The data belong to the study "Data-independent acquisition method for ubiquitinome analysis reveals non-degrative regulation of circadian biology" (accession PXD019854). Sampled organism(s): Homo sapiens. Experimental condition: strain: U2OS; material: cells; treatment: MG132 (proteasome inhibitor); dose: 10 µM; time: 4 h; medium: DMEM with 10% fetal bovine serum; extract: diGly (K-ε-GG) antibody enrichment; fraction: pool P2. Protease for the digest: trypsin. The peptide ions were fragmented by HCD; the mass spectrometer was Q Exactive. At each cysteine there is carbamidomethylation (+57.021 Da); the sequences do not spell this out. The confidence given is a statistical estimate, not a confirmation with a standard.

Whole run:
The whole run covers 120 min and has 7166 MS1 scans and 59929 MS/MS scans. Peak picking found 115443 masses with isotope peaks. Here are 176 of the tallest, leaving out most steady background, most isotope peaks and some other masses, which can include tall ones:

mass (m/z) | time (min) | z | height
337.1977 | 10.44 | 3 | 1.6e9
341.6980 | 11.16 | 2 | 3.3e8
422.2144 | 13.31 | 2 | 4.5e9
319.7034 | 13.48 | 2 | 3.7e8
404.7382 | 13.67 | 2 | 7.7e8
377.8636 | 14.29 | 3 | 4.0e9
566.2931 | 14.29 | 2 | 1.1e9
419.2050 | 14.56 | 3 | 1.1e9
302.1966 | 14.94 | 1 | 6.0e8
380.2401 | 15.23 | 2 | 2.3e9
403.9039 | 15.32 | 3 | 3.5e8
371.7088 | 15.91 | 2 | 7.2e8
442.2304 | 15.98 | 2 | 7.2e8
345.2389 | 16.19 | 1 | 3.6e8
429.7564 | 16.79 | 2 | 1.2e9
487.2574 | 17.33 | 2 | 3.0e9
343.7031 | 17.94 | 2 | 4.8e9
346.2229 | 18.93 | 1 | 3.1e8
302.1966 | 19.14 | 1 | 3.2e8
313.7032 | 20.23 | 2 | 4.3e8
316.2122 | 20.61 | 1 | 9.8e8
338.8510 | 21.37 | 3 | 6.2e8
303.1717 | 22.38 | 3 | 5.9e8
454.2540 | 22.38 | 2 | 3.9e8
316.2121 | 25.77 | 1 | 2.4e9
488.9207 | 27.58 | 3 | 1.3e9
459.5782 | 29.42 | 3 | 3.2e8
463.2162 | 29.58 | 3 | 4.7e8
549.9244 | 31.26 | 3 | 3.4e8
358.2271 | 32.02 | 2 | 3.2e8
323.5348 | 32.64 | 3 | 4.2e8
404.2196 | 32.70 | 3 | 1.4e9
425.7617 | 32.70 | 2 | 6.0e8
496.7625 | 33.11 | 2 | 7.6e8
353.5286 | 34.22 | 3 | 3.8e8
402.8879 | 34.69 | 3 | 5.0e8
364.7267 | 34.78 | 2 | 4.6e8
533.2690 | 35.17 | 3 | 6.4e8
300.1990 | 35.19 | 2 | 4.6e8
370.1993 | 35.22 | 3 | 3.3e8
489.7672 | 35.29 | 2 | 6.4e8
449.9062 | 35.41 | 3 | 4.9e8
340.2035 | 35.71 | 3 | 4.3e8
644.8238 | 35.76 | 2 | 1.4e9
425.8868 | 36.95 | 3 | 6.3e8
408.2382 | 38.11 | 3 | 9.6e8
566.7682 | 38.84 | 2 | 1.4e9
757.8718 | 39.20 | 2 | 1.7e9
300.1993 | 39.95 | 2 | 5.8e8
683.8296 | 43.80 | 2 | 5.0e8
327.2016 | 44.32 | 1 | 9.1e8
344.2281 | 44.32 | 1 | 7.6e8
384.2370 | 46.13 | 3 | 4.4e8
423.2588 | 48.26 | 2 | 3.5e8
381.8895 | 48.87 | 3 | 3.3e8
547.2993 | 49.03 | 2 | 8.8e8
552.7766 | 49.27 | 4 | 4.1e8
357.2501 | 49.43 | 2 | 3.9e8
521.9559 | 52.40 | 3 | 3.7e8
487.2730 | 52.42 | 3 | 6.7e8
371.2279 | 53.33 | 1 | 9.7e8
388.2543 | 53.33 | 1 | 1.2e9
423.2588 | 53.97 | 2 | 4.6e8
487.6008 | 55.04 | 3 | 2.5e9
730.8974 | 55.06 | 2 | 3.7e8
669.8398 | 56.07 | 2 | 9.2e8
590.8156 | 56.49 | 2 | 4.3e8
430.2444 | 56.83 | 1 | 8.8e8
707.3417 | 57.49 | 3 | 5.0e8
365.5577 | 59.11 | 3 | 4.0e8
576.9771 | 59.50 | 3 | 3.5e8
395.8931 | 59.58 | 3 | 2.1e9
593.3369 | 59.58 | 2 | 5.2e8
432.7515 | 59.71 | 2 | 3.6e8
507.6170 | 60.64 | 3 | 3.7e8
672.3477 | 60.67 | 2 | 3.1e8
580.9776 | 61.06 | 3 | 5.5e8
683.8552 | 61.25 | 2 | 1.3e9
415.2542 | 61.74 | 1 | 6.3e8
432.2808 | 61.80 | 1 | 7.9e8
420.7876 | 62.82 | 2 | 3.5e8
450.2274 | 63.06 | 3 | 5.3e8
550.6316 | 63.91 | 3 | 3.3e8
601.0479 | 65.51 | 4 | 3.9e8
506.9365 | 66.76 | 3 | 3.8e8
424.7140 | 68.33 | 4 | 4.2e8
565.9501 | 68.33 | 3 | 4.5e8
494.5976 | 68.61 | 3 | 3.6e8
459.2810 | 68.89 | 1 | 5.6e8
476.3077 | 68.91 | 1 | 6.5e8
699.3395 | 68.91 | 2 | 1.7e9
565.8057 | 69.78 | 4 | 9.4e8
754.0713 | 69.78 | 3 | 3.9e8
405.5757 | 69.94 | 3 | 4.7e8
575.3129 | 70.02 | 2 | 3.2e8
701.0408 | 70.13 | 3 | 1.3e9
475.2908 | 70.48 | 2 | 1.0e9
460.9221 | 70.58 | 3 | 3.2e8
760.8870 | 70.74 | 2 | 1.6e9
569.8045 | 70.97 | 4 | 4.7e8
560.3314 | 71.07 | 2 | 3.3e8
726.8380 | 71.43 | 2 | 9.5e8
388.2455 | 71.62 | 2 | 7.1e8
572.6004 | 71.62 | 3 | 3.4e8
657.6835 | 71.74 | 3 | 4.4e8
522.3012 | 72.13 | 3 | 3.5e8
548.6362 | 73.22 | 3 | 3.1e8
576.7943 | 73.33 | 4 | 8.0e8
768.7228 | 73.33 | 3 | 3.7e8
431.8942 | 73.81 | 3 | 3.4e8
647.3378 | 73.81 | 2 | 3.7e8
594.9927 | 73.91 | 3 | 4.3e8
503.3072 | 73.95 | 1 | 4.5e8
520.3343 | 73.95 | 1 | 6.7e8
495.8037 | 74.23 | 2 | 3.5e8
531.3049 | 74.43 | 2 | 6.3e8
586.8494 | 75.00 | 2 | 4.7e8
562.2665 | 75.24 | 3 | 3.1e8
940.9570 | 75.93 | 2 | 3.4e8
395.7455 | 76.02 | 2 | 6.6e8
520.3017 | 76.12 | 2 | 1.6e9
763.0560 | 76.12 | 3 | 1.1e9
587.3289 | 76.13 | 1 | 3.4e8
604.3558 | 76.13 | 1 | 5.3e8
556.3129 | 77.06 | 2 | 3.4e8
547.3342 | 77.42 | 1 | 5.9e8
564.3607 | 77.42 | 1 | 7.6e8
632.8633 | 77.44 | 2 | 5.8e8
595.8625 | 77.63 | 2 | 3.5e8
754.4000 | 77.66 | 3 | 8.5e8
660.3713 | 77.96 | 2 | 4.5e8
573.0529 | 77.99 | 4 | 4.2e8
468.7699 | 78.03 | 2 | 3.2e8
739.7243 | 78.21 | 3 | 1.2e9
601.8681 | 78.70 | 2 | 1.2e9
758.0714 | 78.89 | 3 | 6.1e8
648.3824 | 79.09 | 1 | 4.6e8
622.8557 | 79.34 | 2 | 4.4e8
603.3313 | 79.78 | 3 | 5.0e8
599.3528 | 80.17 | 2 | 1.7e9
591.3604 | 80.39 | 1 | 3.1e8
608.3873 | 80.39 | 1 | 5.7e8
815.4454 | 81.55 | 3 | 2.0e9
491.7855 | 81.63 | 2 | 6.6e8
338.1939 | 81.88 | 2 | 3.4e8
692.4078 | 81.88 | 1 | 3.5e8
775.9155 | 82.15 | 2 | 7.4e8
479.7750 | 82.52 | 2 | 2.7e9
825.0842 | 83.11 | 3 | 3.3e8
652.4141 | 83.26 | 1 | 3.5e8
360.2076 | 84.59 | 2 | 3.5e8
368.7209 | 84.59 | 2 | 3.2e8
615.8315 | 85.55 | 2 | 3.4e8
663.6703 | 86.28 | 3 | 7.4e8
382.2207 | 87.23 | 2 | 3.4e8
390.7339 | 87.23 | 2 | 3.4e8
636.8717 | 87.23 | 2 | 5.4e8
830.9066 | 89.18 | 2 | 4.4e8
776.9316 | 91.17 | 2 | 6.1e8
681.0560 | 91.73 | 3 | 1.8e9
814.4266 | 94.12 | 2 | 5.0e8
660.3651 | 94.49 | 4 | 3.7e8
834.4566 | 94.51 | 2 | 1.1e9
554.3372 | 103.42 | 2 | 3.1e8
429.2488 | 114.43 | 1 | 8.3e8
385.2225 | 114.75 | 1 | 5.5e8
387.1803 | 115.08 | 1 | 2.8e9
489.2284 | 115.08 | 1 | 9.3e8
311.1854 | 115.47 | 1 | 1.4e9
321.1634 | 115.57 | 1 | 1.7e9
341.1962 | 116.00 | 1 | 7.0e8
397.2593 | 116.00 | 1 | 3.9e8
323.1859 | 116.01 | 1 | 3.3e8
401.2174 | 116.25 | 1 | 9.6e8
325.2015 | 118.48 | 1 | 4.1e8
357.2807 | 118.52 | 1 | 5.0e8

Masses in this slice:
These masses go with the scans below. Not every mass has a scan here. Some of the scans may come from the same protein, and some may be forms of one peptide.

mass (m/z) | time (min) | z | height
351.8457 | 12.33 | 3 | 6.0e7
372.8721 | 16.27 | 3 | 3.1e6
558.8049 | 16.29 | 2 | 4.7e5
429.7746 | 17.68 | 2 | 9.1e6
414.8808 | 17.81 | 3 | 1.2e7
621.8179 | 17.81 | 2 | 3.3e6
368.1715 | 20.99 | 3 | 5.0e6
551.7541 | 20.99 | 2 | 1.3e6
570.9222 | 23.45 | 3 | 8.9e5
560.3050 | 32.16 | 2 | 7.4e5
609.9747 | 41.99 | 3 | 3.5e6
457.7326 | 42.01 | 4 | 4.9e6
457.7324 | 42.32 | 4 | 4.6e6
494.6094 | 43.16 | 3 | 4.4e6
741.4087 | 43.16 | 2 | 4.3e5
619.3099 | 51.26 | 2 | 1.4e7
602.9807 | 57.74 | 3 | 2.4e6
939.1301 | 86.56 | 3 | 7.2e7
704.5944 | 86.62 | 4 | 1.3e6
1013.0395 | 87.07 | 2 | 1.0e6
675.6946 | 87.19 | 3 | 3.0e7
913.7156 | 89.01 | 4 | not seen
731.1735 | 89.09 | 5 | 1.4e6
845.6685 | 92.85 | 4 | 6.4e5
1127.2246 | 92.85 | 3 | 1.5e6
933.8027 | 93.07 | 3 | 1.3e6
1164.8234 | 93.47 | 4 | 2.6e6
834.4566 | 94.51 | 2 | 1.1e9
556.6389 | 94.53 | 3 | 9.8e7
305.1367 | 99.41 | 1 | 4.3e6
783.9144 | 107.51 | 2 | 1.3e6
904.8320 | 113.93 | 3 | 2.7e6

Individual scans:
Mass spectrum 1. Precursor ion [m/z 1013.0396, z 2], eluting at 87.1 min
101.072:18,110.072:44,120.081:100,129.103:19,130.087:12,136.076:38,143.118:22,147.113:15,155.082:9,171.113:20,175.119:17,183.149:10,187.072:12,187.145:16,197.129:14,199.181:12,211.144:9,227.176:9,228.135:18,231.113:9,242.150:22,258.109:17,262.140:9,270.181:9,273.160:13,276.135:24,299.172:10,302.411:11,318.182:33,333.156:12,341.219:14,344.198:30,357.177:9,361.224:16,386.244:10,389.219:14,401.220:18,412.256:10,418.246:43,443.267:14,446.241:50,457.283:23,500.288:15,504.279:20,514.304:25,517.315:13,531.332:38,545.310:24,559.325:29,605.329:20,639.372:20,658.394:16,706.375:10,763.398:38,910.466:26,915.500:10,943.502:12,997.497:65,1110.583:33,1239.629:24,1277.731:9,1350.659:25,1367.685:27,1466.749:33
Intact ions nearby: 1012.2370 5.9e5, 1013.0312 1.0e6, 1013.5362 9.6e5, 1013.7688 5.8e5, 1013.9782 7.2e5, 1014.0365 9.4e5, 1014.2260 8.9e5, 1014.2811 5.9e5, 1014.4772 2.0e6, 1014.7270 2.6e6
Fragment matches: y1 147.11; y2 262.14; y3 504.28; y4 605.33; y5 706.38; y6 763.40; y7 910.47; y8 997.50; y9 1110.58; y10 1239.63; y11 1367.69; y12 1466.75; b2 171.11; b3 318.18; b4 389.22; b5 446.24; b6 559.33; b7 658.39; b9 915.50; y1-H2O 129.10; y1-NH3 130.09; y11-NH3 1350.66; a2 143.12; a4 361.22; a5 418.25; a6 531.33; int VQ 228.14; int AGL 242.15; int QE 258.11; int GLV 270.18; int GFA 276.14; int GFAG 333.16; int LVQ 341.22; int VQE 357.18; Imm-Q 101.07; Imm-F 120.08
Match: LGFAGLVQEISFGTTK(+114.04)DK, probability 99%

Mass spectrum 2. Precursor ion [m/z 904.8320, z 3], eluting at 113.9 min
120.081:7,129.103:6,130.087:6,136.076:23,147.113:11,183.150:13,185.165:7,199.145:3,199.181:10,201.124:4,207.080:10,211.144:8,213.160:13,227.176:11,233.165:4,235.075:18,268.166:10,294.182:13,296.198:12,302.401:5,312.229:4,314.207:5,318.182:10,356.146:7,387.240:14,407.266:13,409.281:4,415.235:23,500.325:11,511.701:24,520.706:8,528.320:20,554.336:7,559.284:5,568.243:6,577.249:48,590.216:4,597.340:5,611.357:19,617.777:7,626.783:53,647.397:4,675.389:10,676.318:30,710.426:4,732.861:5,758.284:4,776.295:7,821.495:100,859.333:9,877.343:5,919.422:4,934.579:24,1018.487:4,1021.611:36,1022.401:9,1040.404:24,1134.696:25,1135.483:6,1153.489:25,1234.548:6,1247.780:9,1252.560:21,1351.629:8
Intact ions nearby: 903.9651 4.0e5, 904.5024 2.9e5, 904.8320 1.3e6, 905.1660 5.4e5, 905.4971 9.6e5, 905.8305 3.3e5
Fragment matches: y1 147.11; y2 294.18; y3 407.27; y4 554.34; y5 611.36; y7 821.50; y8 934.58; y9 1021.61; y10 1134.70; y11 1247.78; b2 235.08; b5 590.22; b6 776.30; b7 877.34; b8 1040.40; b9 1153.49; b10 1252.56; b11 1351.63; y1-H2O 129.10; y1-NH3 130.09; b6-H2O 758.28; b7-H2O 859.33; b8-H2O 1022.40; b9-H2O 1135.48; b10-H2O 1234.55; a2 207.08; int IP-CO 183.15; int LV-CO 185.17; int VV 199.15; int LL-CO 199.18; int IS 201.12; int IP 211.14; int LV 213.16; int LL 227.18; int PIG 268.17; int LIS-H2O 296.20; int LVV 312.23; int LIS 314.21; int IGF 318.18; int PEE 356.15; int PIGF 415.24; int PIGFL 528.32; int PIGFLF 675.39; Imm-F 120.08; Imm-Y 136.08
Match: M(+15.99)SPEEWTYLVVLLISIPIGFLFK selected as M+1, probability 99%

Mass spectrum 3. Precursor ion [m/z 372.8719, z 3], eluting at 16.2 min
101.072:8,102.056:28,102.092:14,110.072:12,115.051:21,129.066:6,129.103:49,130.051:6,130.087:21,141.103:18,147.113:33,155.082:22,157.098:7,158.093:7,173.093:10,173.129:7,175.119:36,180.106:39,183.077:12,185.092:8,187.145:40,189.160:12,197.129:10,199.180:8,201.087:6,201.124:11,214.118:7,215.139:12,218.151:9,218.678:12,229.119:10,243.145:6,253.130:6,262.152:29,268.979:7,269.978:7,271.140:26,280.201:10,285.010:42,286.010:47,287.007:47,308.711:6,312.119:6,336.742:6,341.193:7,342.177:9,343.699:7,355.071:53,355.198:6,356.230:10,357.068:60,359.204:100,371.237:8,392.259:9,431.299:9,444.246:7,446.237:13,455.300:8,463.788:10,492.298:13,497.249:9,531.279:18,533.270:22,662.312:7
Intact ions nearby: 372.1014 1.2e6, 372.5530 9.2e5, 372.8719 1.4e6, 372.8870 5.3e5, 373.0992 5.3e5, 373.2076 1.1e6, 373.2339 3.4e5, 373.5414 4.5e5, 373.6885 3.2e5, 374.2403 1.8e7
Fragment matches: y1 175.12; y2 262.15; y3 359.20; y3²⁺ 180.11; y4 446.24; y5 533.27; y6 662.31; b2 356.23; b3 455.30; y1-NH3 158.09; y3-H2O 341.19; y3-NH3 342.18; Imm-E 102.06
Match: LK(+114.04)VESSPSR, probability 99%

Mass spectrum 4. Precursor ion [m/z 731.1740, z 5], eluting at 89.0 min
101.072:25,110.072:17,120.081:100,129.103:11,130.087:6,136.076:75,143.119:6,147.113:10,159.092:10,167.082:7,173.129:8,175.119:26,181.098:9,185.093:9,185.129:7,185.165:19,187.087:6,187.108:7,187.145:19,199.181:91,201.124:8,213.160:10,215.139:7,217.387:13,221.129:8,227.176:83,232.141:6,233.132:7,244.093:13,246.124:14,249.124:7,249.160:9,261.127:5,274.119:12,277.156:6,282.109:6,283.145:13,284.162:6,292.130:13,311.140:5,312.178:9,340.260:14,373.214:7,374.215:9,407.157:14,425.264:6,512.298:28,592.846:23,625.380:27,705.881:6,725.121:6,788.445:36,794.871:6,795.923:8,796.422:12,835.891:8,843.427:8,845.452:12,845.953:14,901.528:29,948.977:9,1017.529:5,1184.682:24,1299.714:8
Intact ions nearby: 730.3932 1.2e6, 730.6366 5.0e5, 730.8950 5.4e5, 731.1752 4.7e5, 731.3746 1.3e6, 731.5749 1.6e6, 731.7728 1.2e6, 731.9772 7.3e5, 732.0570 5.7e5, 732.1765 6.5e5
Fragment matches: y1 175.12; y2 312.18; y3 425.26; y4 512.30; y5 625.38; y6 788.45; y7 901.53; y10 1184.68; y10²⁺ 592.85; y11 1299.71; y13²⁺ 795.92; b2 227.18; b3 340.26; b15²⁺ 843.43; y12-NH3²⁺ 705.88; b17-H2O²⁺ 948.98; a2 199.18; int PS-H2O 167.08; int IS-CO 173.13; int PS 185.09; int IV-CO 185.17; int SV 187.11; int IS 201.12; int IV 213.16; int TF-CO 221.13; int QD 244.09; int TF 249.12; int LY-CO 249.16; int LY 277.16; int FY-CO 283.15; int PSV 284.16; int YQ 292.13; int FY 311.14; int YQD 407.16; Imm-Q 101.07; Imm-H 110.07; Imm-F 120.08; Imm-Y 136.08; Imm-W 159.09; y13²⁺ M+1 796.42
Match: ILIVDWDVHHGNGTQQTFYQDPSVLYISLHR, probability 90%

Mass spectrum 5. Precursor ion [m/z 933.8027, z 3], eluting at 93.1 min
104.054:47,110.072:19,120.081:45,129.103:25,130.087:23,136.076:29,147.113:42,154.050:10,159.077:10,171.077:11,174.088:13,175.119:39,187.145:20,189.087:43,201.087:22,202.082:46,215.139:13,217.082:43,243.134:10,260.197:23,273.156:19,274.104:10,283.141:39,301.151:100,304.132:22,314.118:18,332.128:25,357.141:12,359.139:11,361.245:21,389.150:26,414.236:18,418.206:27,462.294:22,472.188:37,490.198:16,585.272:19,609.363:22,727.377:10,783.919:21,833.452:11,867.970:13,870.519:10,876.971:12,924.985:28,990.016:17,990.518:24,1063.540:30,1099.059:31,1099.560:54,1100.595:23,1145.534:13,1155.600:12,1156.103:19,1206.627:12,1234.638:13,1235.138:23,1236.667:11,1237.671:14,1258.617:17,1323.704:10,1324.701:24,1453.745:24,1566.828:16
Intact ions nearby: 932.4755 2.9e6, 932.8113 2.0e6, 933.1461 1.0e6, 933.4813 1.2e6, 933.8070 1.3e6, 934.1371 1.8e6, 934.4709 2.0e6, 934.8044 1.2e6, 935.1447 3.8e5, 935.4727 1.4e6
Fragment matches: y1 175.12; y3 418.21; y13²⁺ 867.97; y16²⁺ 1063.54; y17²⁺ 1099.06; y18²⁺ 1155.60; y20²⁺ 1234.64; b2 201.09; b3 332.13; b4 389.15; b5 490.20; b3-H2O 314.12; b5-H2O 472.19; b6-H2O 585.27; a3 304.13; Imm-M 104.05; Imm-F 120.08; Imm-Y 136.08; y17²⁺ M+1 1099.56; y18²⁺ M+1 1156.10; y20²⁺ M+1 1235.14
Match: (+42.01)-ASMGTLAFDEYGRPFLIIK(+114.04)DQDR, probability 90%

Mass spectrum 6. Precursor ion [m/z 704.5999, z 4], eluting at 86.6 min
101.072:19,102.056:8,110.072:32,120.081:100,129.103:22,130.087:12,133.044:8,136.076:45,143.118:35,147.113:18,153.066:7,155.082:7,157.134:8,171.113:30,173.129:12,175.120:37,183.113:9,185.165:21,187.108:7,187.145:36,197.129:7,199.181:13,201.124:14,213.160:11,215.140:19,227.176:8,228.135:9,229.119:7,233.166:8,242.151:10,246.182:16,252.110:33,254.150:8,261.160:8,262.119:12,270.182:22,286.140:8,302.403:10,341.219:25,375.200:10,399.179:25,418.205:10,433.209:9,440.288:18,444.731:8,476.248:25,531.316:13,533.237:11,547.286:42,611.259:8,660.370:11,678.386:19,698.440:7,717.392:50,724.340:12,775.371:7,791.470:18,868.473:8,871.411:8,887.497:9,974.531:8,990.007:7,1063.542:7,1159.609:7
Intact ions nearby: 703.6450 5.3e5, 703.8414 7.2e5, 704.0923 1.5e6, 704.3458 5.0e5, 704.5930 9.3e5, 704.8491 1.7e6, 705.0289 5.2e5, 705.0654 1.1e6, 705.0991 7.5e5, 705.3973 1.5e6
Compared with scan 5, this peptide measures about 15.98 Da heavier. Recurring here: scan 5's y1, y3 and y16²⁺.
Fragment matches: y1 175.12; y3 418.21; y4 533.24; y5 775.37; y6²⁺ 444.73; y15²⁺ 990.01; y16²⁺ 1063.54; Imm-Q 101.07; Imm-E 102.06; Imm-F 120.08; Imm-Y 136.08
Match: (+42.01)-ASM(+15.99)GTLAFDEYGRPFLIIK(+114.04)DQDR, probability 90%

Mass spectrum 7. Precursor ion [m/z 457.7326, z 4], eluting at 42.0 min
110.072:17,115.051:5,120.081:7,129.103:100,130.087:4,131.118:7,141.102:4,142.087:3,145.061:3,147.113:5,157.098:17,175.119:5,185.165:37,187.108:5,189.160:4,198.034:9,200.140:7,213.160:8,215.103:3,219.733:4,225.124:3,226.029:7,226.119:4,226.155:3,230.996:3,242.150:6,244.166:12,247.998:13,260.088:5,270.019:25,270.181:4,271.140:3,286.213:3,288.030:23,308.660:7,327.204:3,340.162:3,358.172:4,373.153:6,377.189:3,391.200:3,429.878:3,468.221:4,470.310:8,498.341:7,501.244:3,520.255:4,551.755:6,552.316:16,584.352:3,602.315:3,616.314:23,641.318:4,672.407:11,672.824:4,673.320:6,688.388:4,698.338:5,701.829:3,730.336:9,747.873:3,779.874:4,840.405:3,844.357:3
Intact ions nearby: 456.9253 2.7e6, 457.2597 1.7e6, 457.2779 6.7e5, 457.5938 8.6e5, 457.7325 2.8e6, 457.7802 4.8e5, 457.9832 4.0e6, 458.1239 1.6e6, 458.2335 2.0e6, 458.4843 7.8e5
Fragment matches: y1 147.11; y2 244.17; y3 391.20; y5 616.31; y5²⁺ 308.66; y6²⁺ 377.19; y7 840.41; y9²⁺ 551.76; y10²⁺ 672.82; y11²⁺ 730.34; y12²⁺ 779.87; y12³⁺ 520.26; b2 157.10; b3 270.18; y1-NH3 130.09; y2-H2O 226.16; y3-CH4SO 327.20; y5-CH4SO 552.32; y11-CH4SO²⁺ 698.34; y12-CH4SO²⁺ 747.87; a2 129.10; int VI-CO 185.17; int VD-CO 187.11; int VI 213.16; int VD 215.10; int PQ 226.12; int DK(+114.04) 358.17; int PQM(+15.99) 373.15; Imm-H 110.07; Imm-F 120.08; y10²⁺ M+1 673.32
Match: GVIVDK(+114.04)DFSHPQM(+15.99)PK, probability 99%

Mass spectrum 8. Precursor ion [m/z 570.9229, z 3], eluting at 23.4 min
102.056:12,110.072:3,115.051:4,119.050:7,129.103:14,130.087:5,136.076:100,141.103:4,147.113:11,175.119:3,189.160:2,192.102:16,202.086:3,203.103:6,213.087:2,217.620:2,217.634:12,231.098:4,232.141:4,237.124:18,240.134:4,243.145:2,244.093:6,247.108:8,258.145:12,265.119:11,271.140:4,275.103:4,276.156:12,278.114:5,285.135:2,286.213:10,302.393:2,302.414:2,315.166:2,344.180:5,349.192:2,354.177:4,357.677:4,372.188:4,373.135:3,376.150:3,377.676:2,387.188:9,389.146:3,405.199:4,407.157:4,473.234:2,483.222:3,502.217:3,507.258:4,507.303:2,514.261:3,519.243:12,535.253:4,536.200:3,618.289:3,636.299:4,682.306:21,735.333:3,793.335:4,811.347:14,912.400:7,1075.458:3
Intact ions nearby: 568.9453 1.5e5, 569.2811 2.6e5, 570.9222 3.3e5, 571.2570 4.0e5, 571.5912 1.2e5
Fragment matches: y1 147.11; y2 276.16; y3 405.20; y3²⁺ 203.10; y4 519.24; y5 682.31; y6 811.35; y7 912.40; y8 1075.46; b2 265.12; b3 507.26; b4 636.30; y1-H2O 129.10; y1-NH3 130.09; y2-H2O 258.15; y3-H2O 387.19; y4-NH3 502.22; y6-H2O 793.34; b2-H2O 247.11; b4-H2O 618.29; a2 237.12; int TE-H2O 213.09; int TE 231.10; int NE 244.09; int YN 278.11; int K(+114.04)E-H2O 354.18; int K(+114.04)E 372.19; int NEE 373.14; int EYN-H2O 389.15; int EYN 407.16; int TK(+114.04)E 473.23; int K(+114.04)EY 535.25; int EYNE 536.20; Imm-E 102.06; Imm-Y 136.08
Match: YTK(+114.04)EYTEYNEEK, probability 99%

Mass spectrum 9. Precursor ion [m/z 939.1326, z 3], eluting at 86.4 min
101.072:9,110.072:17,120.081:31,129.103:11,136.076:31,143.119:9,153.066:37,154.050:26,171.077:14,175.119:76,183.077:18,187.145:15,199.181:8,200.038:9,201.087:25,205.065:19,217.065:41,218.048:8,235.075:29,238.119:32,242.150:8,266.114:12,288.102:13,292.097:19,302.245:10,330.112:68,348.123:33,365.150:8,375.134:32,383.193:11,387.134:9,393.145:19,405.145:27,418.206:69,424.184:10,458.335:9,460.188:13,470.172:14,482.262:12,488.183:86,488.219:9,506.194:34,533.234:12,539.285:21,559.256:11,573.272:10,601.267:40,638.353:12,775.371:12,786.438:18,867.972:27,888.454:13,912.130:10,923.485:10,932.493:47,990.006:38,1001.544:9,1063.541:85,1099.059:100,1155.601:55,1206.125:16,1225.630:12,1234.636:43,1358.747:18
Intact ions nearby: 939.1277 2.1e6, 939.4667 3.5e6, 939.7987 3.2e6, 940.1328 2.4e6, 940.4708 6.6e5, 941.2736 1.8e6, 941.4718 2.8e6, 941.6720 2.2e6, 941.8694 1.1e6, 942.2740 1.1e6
The same neutral mass as scan 6, at another charge and at about the same time. The peaks in common include that scan's y1, y3, y4, y5, y15²⁺ and y16²⁺.
Fragment matches: y1 175.12; y3 418.21; y4 533.23; y5 775.37; y6 888.45; y7 1001.54; y10 1358.75; y12²⁺ 786.44; y13²⁺ 867.97; y14²⁺ 932.49; y15²⁺ 990.01; y16²⁺ 1063.54; y17²⁺ 1099.06; y18²⁺ 1155.60; y19²⁺ 1206.13; y20²⁺ 1234.64; b2 201.09; b3 348.12; b4 405.15; b5 506.19; y14-H2O²⁺ 923.49; y20-H2O²⁺ 1225.63; b2-H2O 183.08; b3-H2O 330.11; b4-H2O 387.13; b5-H2O 488.18; b6-H2O 601.27; int M(+15.99)G 205.07; int SM(+15.99)-H2O 217.07; int SM(+15.99) 235.08; int SM(+15.99)G 292.10; int SM(+15.99)GT 393.15; Imm-Q 101.07; Imm-F 120.08; Imm-Y 136.08
Match: (+42.01)-ASM(+15.99)GTLAFDEYGRPFLIIK(+114.04)DQDR, probability 99%

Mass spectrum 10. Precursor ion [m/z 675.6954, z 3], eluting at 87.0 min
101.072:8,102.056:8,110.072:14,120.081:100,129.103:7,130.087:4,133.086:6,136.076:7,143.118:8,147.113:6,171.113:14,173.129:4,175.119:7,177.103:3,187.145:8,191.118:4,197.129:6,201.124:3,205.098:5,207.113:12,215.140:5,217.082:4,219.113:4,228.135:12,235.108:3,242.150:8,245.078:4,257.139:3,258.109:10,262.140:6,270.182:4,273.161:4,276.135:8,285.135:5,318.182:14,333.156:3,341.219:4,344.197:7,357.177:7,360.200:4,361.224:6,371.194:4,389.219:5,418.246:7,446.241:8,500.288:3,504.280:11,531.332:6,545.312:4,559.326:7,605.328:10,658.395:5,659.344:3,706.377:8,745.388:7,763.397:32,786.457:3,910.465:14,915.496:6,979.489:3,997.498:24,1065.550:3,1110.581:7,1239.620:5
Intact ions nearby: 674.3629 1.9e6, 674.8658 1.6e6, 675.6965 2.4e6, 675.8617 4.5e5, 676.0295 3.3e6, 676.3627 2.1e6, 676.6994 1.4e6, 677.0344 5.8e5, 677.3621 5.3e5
The same neutral mass as scan 1, in a different charge state and at about the same time. Shared peaks include that scan's y3, y4, y5, y6, y7, y8, y9 and y10.
Fragment matches: y1 147.11; y2 262.14; y3 504.28; y4 605.33; y5 706.38; y6 763.40; y7 910.47; y8 997.50; y9 1110.58; y10 1239.62; b2 171.11; b3 318.18; b4 389.22; b5 446.24; b6 559.33; b7 658.40; b8 786.46; b9 915.50; y1-H2O 129.10; y1-NH3 130.09; y6-H2O 745.39; y8-H2O 979.49; a2 143.12; a4 361.22; a5 418.25; a6 531.33; int IS-CO 173.13; int GF-CO 177.10; int FA-CO 191.12; int IS 201.12; int GF 205.10; int SF-CO 207.11; int FA 219.11; int VQ 228.14; int SF 235.11; int AGL 242.15; int QE 258.11; int GLV 270.18; int GFA 276.14; int GFAG 333.16; int LVQ 341.22; int TK(+114.04) 344.20; int VQE 357.18; int QEI 371.19; Imm-Q 101.07; Imm-E 102.06; Imm-F 120.08
Match: LGFAGLVQEISFGTTK(+114.04)DK, probability 99%

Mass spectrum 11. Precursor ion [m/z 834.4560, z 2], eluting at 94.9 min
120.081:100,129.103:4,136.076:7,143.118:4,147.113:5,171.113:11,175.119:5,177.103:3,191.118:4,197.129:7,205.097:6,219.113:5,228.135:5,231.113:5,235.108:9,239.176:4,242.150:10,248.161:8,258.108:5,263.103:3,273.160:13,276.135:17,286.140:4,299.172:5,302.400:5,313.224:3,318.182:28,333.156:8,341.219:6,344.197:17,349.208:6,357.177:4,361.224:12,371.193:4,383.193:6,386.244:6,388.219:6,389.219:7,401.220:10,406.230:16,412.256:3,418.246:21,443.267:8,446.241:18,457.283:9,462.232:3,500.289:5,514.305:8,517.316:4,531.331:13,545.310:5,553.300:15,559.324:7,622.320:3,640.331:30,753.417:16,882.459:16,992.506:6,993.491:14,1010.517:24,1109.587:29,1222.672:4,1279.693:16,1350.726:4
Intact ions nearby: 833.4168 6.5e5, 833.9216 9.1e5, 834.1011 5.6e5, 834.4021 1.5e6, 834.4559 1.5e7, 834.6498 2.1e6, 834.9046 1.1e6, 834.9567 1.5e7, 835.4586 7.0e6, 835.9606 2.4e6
Relative to scan 10, the neutral mass is about 357.17 Da lighter. The peaks in common include that scan's b2, b3, b4, b5, b6 and y1. Moved by the same mass: that scan's y4 to 248.16 (y2 here), y5 to 349.21 (y3 here), y6 to 406.23 (y4 here), y7 to 553.30 (y5 here), y8 to 640.33 (y6 here).
Fragment matches: y1 147.11; y2 248.16; y3 349.21; y4 406.23; y5 553.30; y6 640.33; y7 753.42; y8 882.46; y9 1010.52; y10 1109.59; y11 1222.67; y12 1279.69; y13 1350.73; b2 171.11; b3 318.18; b4 389.22; b5 446.24; b6 559.32; y1-H2O 129.10; y4-H2O 388.22; y6-H2O 622.32; y9-H2O 992.51; y9-NH3 993.49; a2 143.12; a4 361.22; a5 418.25; a6 531.33; int GF-CO 177.10; int FA-CO 191.12; int GF 205.10; int FA 219.11; int VQ 228.14; int SF 235.11; int AGL 242.15; int QE 258.11; int GFA 276.14; int GFAG 333.16; int LVQ 341.22; int VQE 357.18; int QEI 371.19; Imm-F 120.08
Match: LGFAGLVQEISFGTTK, probability 99%

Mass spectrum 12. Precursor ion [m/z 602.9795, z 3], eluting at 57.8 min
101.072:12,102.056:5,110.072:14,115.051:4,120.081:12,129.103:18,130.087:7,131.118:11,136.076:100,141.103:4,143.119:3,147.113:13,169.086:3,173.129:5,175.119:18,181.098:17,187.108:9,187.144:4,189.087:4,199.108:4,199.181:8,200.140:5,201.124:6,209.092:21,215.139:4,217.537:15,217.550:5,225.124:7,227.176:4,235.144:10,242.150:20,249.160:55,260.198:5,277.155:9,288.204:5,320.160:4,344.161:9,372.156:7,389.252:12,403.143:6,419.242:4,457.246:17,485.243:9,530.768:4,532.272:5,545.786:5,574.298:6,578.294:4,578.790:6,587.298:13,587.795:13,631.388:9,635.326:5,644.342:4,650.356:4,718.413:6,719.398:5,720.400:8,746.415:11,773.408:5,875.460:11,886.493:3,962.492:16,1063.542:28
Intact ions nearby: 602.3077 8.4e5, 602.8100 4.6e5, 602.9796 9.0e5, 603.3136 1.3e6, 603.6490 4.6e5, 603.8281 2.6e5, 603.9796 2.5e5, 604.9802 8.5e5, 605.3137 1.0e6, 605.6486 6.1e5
Fragment matches: y1 175.12; y2 288.20; y3 389.25; y4 631.39; y5 746.42; y6 875.46; y7 962.49; y8 1063.54; y8²⁺ 532.27; y9-H2O²⁺ 587.30; y9-NH3²⁺ 587.80; b2-H2O 209.09; b3-H2O 372.16; b4-H2O 485.24; a1 102.06; a2 199.11; int TL-CO 187.14; int TS 189.09; int IL-CO 199.18; int TL 215.14; int IL 227.18; int LQ 242.15; int YI-CO 249.16; int YI 277.16; Imm-Q 101.07; Imm-Y 136.08
Match: EPYILQTSEDK(+114.04)TLR, probability 99%

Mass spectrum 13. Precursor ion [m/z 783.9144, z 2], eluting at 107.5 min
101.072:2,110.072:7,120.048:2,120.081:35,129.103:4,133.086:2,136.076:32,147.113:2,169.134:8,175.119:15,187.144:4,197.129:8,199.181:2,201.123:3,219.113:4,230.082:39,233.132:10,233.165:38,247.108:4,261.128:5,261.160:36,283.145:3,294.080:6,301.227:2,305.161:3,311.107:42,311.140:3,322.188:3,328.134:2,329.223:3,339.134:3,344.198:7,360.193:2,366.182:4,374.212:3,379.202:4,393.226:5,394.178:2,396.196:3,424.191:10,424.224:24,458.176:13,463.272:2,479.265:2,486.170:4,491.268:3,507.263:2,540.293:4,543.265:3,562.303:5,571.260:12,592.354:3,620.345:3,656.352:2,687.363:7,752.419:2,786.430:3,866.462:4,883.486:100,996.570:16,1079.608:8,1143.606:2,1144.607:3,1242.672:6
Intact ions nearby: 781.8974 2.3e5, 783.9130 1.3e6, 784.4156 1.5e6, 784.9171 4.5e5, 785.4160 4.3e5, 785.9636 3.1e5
Fragment matches: y1 175.12; y2 322.19; y3 393.23; y4 540.29; y5 687.36; y6 786.43; y7 883.49; y8 996.57; y9 1143.61; b2 261.16; b3 424.22; b4 571.26; y2-NH3 305.16; y7-NH3 866.46; y9-CH4SO 1079.61; y10-CH4SO 1242.67; b4-CH4SO 507.26; b5-CH4SO 620.35; a2 233.17; a4 543.27; int PV-CO 169.13; int PV 197.13; int FA 219.11; int M(+15.99)I-CO 233.13; int M(+15.99)I 261.13; int FY-CO 283.15; int YM(+15.99) 311.11; int FY 311.14; int PVF 344.20; int FFA 366.18; int YM(+15.99)I 424.19; int FYM(+15.99) 458.18; int PVFF 491.27; int PVFFA 562.30; Imm-F 120.08; Imm-Y 136.08; y9 M+1 1144.61
Match: LFYM(+15.99)IPVFFAFR, probability 99%

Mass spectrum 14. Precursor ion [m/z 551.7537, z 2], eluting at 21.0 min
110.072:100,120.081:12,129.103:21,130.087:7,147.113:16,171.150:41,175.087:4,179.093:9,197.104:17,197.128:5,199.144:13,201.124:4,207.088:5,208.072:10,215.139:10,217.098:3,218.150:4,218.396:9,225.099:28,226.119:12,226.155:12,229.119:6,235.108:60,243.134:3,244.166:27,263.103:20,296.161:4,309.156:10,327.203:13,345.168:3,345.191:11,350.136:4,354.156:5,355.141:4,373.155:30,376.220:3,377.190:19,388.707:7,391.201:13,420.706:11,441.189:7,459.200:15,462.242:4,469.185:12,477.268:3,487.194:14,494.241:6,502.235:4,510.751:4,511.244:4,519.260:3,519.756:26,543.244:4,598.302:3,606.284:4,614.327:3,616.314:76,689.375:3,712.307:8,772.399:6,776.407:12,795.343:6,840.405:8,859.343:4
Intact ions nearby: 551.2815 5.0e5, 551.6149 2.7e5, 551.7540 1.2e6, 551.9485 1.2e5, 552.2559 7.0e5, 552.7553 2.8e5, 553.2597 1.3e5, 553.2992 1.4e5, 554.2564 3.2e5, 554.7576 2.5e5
Relative to scan 7, the neutral mass is about 725.41 Da lighter. Recurring here: scan 7's y1, y2, y3, y5, y6²⁺ and y7.
Fragment matches: y1 147.11; y2 244.17; y3 391.20; y4 519.26; y5 616.31; y6²⁺ 377.19; y7 840.41; y7²⁺ 420.71; y8²⁺ 494.24; b2 263.10; b3 350.14; b4 487.19; b6 712.31; b7 859.34; y1-H2O 129.10; y1-NH3 130.09; y2-H2O 226.16; y3-CH4SO 327.20; y4-NH3 502.24; y6-CH4SO 689.38; y6-CH4SO²⁺ 345.19; y7-CH4SO 776.41; y7-CH4SO²⁺ 388.71; y8-CH4SO²⁺ 462.24; b4-H2O 469.19; b7-CH4SO 795.34; a2 235.11; a4 459.20; parent-CH4SO²⁺ 519.76; parent-NH3²⁺ 543.24; int SH-CO 197.10; int SH-H2O 207.09; int SH 225.10; int PQ 226.12; int PQM(+15.99) 373.16; Imm-H 110.07; Imm-F 120.08
Match: DFSHPQM(+15.99)PK, probability 99%

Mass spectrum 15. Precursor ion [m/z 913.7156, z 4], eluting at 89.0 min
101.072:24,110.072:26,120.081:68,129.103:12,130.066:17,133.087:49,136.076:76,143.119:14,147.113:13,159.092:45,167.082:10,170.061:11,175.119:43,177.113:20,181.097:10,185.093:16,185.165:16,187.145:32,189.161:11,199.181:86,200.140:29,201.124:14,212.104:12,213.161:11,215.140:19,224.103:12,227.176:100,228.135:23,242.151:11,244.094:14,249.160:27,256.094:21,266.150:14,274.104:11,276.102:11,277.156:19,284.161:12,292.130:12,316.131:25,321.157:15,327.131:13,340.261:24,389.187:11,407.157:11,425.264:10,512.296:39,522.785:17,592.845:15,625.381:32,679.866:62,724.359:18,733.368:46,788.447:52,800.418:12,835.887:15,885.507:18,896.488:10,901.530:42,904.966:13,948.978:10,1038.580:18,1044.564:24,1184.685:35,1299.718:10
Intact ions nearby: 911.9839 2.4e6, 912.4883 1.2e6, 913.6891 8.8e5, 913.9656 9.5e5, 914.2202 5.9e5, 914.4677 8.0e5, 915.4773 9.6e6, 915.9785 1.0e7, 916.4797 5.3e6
Same neutral mass as scan 4, in a different charge state and at about the same time. Recurring here: scan 4's y3, y4, y5, y6, y7, y10, y10²⁺ and y11.
Fragment matches: y1 175.12; y3 425.26; y4 512.30; y5 625.38; y6 788.45; y7 901.53; y10 1184.69; y10²⁺ 592.85; y11 1299.72; b2 227.18; b3 340.26; b17-H2O²⁺ 948.98; a2 199.18; int PS-H2O 167.08; int PS 185.09; int IV-CO 185.17; int IS 201.12; int IV 213.16; int QD 244.09; int LY-CO 249.16; int PSV-H2O 266.15; int LY 277.16; int PSV 284.16; int YQ 292.13; int YQD 407.16; Imm-Q 101.07; Imm-H 110.07; Imm-F 120.08; Imm-Y 136.08; Imm-W 159.09
Match: ILIVDWDVHHGNGTQQTFYQDPSVLYISLHR, probability 90%

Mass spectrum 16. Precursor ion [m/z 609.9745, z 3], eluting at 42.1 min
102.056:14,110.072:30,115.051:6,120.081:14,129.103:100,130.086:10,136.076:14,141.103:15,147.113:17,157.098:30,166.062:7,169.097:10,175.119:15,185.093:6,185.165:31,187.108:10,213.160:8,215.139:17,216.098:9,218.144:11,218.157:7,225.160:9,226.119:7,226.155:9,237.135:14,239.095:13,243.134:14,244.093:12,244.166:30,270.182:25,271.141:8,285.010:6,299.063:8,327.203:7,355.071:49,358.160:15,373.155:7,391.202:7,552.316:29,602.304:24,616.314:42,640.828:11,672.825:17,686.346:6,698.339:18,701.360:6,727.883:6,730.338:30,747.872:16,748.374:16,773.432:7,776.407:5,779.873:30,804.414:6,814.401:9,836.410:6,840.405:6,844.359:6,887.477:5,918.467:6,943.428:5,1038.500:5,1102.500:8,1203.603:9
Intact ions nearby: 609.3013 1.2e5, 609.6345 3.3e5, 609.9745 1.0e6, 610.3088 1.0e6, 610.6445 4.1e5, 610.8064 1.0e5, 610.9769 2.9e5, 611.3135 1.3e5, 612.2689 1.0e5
The same neutral mass as scan 7, in a different charge state and at about the same time. Recurring here: scan 7's y1, y2, y3, y5, y7, y10²⁺, y11²⁺ and y12²⁺.
Fragment matches: y1 147.11; y2 244.17; y3 391.20; y5 616.31; y7 840.41; y9 1102.50; y10²⁺ 672.83; y11²⁺ 730.34; y12²⁺ 779.87; y13²⁺ 836.41; b2 157.10; b3 270.18; y1-NH3 130.09; y2-H2O 226.16; y3-CH4SO 327.20; y5-CH4SO 552.32; y7-CH4SO 776.41; y9-CH4SO 1038.50; y10-CH4SO²⁺ 640.83; y11-CH4SO²⁺ 698.34; y12-CH4SO²⁺ 747.87; y13-CH4SO²⁺ 804.41; a2 129.10; int VI-CO 185.17; int VI 213.16; int PQ 226.12; int PQM(+15.99) 373.16; Imm-H 110.07; Imm-F 120.08; y12-CH4SO²⁺ M+1 748.37
Match: GVIVDK(+114.04)DFSHPQM(+15.99)PK, probability 99%

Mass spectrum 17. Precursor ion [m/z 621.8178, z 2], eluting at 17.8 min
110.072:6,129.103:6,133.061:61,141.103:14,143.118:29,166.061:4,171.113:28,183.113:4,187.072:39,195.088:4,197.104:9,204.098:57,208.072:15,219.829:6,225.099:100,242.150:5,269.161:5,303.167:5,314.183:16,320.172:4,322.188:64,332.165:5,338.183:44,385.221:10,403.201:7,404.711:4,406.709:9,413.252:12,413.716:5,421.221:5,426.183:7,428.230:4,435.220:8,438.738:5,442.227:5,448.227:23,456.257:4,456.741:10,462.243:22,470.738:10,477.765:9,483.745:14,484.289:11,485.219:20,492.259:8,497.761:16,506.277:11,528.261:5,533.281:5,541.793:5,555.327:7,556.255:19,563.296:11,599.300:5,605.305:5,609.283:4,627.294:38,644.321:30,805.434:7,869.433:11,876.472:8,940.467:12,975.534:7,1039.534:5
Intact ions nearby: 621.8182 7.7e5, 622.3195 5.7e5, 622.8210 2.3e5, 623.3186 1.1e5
Fragment matches: y1 133.06; y2 204.10; y3 303.17; b2 225.10; b3 338.18; b4 485.22; b5 556.26; b6 627.29; b7 869.43; b7²⁺ 435.22; b8 940.47; b8²⁺ 470.74; b9 1039.53; y2-NH3 187.07; b3-H2O 320.17; b4-CH4SO 421.22; b5-CH4SO 492.26; b6-CH4SO 563.30; b6-H2O 609.28; b7-CH4SO 805.43; b8-CH4SO 876.47; b9-CH4SO 975.53; a2 197.10; a5 528.26; a6 599.30; int AV-CO 143.12; int AV 171.11; int AVA 242.15; int AK(+114.04) 314.18; int IM(+15.99)A 332.17; int AAK(+114.04) 385.22; int IM(+15.99)AA 403.20; int K(+114.04)AV 413.25; int AAK(+114.04)A 456.26; int AK(+114.04)AV 484.29; Imm-H 110.07
Match: SHIM(+15.99)AAK(+114.04)AVAN, probability 99%

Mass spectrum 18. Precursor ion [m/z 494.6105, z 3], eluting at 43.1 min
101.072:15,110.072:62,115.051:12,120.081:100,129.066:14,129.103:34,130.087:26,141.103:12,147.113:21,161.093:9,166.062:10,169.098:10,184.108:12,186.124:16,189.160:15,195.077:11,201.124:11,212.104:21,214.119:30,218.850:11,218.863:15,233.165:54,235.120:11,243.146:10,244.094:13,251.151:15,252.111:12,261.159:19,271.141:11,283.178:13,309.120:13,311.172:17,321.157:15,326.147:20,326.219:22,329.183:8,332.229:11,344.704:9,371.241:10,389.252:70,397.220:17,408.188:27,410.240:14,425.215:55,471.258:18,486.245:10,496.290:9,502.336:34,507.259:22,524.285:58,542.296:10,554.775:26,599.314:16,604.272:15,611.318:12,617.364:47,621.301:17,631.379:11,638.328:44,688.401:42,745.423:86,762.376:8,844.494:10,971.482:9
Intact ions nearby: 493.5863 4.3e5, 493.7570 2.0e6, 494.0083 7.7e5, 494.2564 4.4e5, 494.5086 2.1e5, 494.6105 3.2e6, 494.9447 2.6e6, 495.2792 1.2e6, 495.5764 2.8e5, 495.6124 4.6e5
Fragment matches: y1 147.11; y2 389.25; y3 502.34; y4 617.36; y5 688.40; y5²⁺ 344.70; y6 745.42; y7 844.49; b2 212.10; b4 326.15; b5 425.22; b6 524.29; b7 638.33; y1-H2O 129.10; y1-NH3 130.09; y2-H2O 371.24; y8-NH3²⁺ 471.26; b2-NH3 195.08; b4-NH3 309.12; b5-NH3 408.19; b6-NH3 507.26; b7-NH3 621.30; a2 184.11; a5 397.22; a6 496.29; int GA-CO 101.07; int GG 115.05; int GA 129.07; int VN-CO 186.12; int VN 214.12; int GAD 244.09; int NVG 271.14; int PGGV 311.17; int PGGVV 410.24; int ADIK(+114.04) 542.30
Match: NPGGVVNVGADIK(+114.04)K, probability 99%

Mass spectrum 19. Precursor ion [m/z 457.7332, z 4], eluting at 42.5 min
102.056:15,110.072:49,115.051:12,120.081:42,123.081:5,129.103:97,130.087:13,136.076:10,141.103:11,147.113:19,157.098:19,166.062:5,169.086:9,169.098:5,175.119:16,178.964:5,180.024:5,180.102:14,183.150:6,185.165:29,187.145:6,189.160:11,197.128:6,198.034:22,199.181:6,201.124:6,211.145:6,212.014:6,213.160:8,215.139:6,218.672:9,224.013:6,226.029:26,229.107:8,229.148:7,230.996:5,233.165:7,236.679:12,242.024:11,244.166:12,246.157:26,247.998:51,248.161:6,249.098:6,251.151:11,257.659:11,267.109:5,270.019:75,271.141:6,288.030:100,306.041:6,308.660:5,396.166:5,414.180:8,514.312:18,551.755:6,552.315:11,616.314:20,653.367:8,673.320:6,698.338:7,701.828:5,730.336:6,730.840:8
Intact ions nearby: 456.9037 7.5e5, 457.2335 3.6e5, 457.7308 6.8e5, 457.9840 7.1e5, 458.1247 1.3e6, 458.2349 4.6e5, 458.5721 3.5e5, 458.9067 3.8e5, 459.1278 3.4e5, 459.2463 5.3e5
Same neutral mass as scan 16, at another charge and at about the same time. Recurring here: scan 16's b2, y1, y2, y5 and y11²⁺.
Fragment matches: y1 147.11; y2 244.17; y5 616.31; y5²⁺ 308.66; y9²⁺ 551.76; y11²⁺ 730.34; b2 157.10; y1-NH3 130.09; y5-CH4SO 552.32; y11-CH4SO²⁺ 698.34; a2 129.10; Imm-H 110.07; Imm-F 120.08; y11²⁺ M+1 730.84
Match: GVIVDK(+114.04)DFSHPQM(+15.99)PK, probability 90%

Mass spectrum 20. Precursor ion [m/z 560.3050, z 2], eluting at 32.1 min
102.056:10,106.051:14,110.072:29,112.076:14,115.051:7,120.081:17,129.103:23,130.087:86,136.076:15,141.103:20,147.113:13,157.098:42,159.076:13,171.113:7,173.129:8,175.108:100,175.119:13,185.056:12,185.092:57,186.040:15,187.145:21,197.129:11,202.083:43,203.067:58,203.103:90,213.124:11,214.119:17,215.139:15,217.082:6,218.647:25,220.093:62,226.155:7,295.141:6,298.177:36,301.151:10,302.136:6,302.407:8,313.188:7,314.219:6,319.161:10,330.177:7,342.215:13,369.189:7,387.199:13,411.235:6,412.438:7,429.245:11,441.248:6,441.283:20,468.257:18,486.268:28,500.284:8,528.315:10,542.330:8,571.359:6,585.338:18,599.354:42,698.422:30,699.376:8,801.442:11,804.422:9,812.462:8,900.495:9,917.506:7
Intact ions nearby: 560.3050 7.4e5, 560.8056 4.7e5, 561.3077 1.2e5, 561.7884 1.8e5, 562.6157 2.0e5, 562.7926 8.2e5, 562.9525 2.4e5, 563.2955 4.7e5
Fragment matches: y1 106.05; y2 220.09; y3 319.16; y7 804.42; y8 917.51; b2 203.10; b7 801.44; y2-H2O 202.08; y2-NH3 203.07; y3-H2O 301.15; y3-NH3 302.14; b2-H2O 185.09; b3-H2O 298.18; a2 175.11; int LG 171.11; int TL-CO 187.15; int TL-H2O 197.13; int VN 214.12; int TL 215.14; int VVN 313.19; int K(+114.04)V-CO 314.22; int SK(+114.04) 330.18; int K(+114.04)V 342.22; int GSK(+114.04)-H2O 369.19; int GSK(+114.04) 387.20; int SK(+114.04)V-H2O 411.24; int SK(+114.04)V 429.25; int K(+114.04)VV 441.28; int GSK(+114.04)V 486.27; int LGSK(+114.04) 500.28; int SK(+114.04)VV 528.32
Match: TTLGSK(+114.04)VVNS, probability 99%

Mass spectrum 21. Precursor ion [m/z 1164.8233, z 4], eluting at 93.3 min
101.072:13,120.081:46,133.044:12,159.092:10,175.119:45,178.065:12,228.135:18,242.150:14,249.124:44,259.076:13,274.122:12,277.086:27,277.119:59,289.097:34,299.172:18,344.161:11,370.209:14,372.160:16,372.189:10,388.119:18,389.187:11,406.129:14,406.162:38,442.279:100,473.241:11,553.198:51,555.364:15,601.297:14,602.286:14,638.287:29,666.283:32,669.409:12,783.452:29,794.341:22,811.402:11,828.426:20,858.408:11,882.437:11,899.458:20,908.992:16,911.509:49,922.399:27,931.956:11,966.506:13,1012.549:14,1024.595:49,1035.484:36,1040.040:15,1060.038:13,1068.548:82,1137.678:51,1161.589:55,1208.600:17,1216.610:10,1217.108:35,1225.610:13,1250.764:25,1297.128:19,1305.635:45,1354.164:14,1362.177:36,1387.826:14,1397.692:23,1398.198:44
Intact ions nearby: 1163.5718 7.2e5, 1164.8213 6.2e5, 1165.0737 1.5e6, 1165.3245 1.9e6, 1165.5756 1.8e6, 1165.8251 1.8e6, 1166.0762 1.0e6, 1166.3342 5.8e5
Fragment matches: y1 175.12; y4 442.28; y5 555.36; y6 669.41; y7 783.45; y8 911.51; y9 1024.60; y10 1137.68; y11 1250.76; y12 1387.83; y16²⁺ 908.99; y17²⁺ 966.51; y18²⁺ 1040.04; y19²⁺ 1068.55; y20²⁺ 1161.59; y21²⁺ 1225.61; y22²⁺ 1305.64; y23²⁺ 1362.18; y24²⁺ 1397.69; b2 277.12; b3 406.16; b4 553.20; b5 666.28; b6 794.34; b7 922.40; b8 1035.48; b15²⁺ 931.96; y19-NH3²⁺ 1060.04; y21-H2O²⁺ 1216.61; y21-NH3²⁺ 1217.11; y22-NH3²⁺ 1297.13; b5-CH4SO 602.29; b7-CH4SO 858.41; a2 249.12; a5 638.29; int NL 228.14; int IQ 242.15; int EM(+15.99)-H2O 259.08; int IC 274.12; int EM(+15.99) 277.09; int CQ 289.10; int ANL 299.17; int IQQ 370.21; int K(+114.04)E 372.19; int EEM(+15.99)-H2O 388.12; int M(+15.99)IQ 389.19; int EEM(+15.99) 406.13; int K(+114.04)ET 473.24; Imm-Q 101.07; Imm-F 120.08; Imm-C(cam) 133.04; Imm-W 159.09; y24²⁺ M+1 1398.20
Match: FEEM(+15.99)IQQIK(+114.04)ETGANLAICQWGFDDEANHLLLQNNLPAVR, probability 99%

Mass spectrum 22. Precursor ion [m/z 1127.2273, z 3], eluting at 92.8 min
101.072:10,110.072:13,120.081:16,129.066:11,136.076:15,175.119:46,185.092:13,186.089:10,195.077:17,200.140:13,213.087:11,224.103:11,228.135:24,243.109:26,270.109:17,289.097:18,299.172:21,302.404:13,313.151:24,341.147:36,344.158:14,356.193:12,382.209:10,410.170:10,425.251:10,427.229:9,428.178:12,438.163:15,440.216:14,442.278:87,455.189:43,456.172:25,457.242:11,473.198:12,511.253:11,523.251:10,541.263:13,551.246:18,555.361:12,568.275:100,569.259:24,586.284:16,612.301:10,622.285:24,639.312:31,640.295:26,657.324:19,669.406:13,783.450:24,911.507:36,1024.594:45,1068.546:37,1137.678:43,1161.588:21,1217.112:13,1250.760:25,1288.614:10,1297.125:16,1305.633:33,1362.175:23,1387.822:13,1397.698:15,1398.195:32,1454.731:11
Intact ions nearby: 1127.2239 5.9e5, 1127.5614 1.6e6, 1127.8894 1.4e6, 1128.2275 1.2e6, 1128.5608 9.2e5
Compared with scan 21, this peptide measures about 1276.60 Da lighter. The peaks in common include scan 21's y10, y11, y12, y19²⁺, y20²⁺, y22²⁺, y23²⁺ and y24²⁺.
Fragment matches: y1 175.12; y4 442.28; y5 555.36; y6 669.41; y7 783.45; y8 911.51; y9 1024.59; y10 1137.68; y11 1250.76; y12 1387.82; y19²⁺ 1068.55; y20²⁺ 1161.59; y22²⁺ 1305.63; y23²⁺ 1362.18; y24²⁺ 1397.70; b5 473.20; b6 586.28; b7 657.32; y4-NH3 425.25; y21-NH3²⁺ 1217.11; y22-NH3²⁺ 1297.13; b2-H2O 213.09; b3-H2O 270.11; b4-H2O 341.15; b5-H2O 455.19; b5-NH3 456.17; b6-H2O 568.28; b6-NH3 569.26; b7-H2O 639.31; b7-NH3 640.30; int GA 129.07; int AN 186.09; int NL-CO 200.14; int NL 228.14; int QN 243.11; int CQ 289.10; int ANL 299.17; int TGAN 344.16; int LQN 356.19; Imm-Q 101.07; Imm-H 110.07; Imm-F 120.08; y24²⁺ M+1 1398.20
Match: ETGANLAICQWGFDDEANHLLLQNNLPAVR, probability 99%

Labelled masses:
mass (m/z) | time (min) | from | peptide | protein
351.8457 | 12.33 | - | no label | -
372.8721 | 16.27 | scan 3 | LK(+114.04)VESSPSR | PTPRN
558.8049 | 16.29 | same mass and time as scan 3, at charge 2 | LK(+114.04)VESSPSR | PTPRN
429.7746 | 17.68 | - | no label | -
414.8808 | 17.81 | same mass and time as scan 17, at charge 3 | SHIM(+15.99)AAK(+114.04)AVAN | CCT5
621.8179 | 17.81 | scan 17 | SHIM(+15.99)AAK(+114.04)AVAN | CCT5
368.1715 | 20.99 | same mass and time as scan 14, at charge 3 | DFSHPQM(+15.99)PK | CCT5
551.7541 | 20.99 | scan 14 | DFSHPQM(+15.99)PK | CCT5
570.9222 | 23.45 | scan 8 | YTK(+114.04)EYTEYNEEK | STAMBP
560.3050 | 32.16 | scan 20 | TTLGSK(+114.04)VVNS | CCT5
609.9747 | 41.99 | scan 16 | GVIVDK(+114.04)DFSHPQM(+15.99)PK | CCT5
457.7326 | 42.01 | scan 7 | GVIVDK(+114.04)DFSHPQM(+15.99)PK | CCT5
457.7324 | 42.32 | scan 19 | GVIVDK(+114.04)DFSHPQM(+15.99)PK | CCT5
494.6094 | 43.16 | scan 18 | NPGGVVNVGADIK(+114.04)K | PTPRN
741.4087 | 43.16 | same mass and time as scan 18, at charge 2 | NPGGVVNVGADIK(+114.04)K | PTPRN
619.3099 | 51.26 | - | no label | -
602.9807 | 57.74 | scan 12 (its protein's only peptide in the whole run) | EPYILQTSEDK(+114.04)TLR | WDR31 (rests on one peptide)
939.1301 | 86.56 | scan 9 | (+42.01)-ASM(+15.99)GTLAFDEYGRPFLIIK(+114.04)DQDR | CCT5
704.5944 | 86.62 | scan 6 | (+42.01)-ASM(+15.99)GTLAFDEYGRPFLIIK(+114.04)DQDR | CCT5
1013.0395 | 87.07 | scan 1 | LGFAGLVQEISFGTTK(+114.04)DK | CCT5
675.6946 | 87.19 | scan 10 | LGFAGLVQEISFGTTK(+114.04)DK | CCT5
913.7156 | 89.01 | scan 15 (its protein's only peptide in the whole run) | ILIVDWDVHHGNGTQQTFYQDPSVLYISLHR | HDAC7 (rests on one peptide)
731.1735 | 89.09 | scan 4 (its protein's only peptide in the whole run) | ILIVDWDVHHGNGTQQTFYQDPSVLYISLHR | HDAC7 (rests on one peptide)
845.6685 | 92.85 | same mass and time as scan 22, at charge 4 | ETGANLAICQWGFDDEANHLLLQNNLPAVR | CCT5
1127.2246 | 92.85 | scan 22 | ETGANLAICQWGFDDEANHLLLQNNLPAVR | CCT5
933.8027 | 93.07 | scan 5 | (+42.01)-ASMGTLAFDEYGRPFLIIK(+114.04)DQDR | CCT5
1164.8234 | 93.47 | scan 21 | FEEM(+15.99)IQQIK(+114.04)ETGANLAICQWGFDDEANHLLLQNNLPAVR | CCT5
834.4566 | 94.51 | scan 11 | LGFAGLVQEISFGTTK | CCT5
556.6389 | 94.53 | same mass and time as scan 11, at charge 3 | LGFAGLVQEISFGTTK | CCT5
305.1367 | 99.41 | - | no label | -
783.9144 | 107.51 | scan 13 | LFYM(+15.99)IPVFFAFR | MBOAT7
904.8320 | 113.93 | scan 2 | M(+15.99)SPEEWTYLVVLLISIPIGFLFK selected as M+1 | MBOAT7

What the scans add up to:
- Scans 1, 5, 6, 7, 9, 10, 11, 14, 16, 17, 19, 20, 21 and 22: 9 peptides of T-complex protein 1 subunit epsilon (CCT5, P48643). These scans cover residues 2-24, 36-46, 171-180, 227-241, 285-323 and 353-370 of its 541 residues.
- Scans 2 and 13: 2 peptides of Membrane-bound acylglycerophosphatidylinositol O-acyltransferase MBOAT7 (MBOAT7, Q96N66). These scans cover residues 1-23 and 231-242 of its 472 residues.
- Scans 3 and 18: 2 peptides of Receptor-type tyrosine-protein phosphatase-like N (PTPRN, Q16849). These scans cover residues 374-387 and 753-761 of its 979 residues.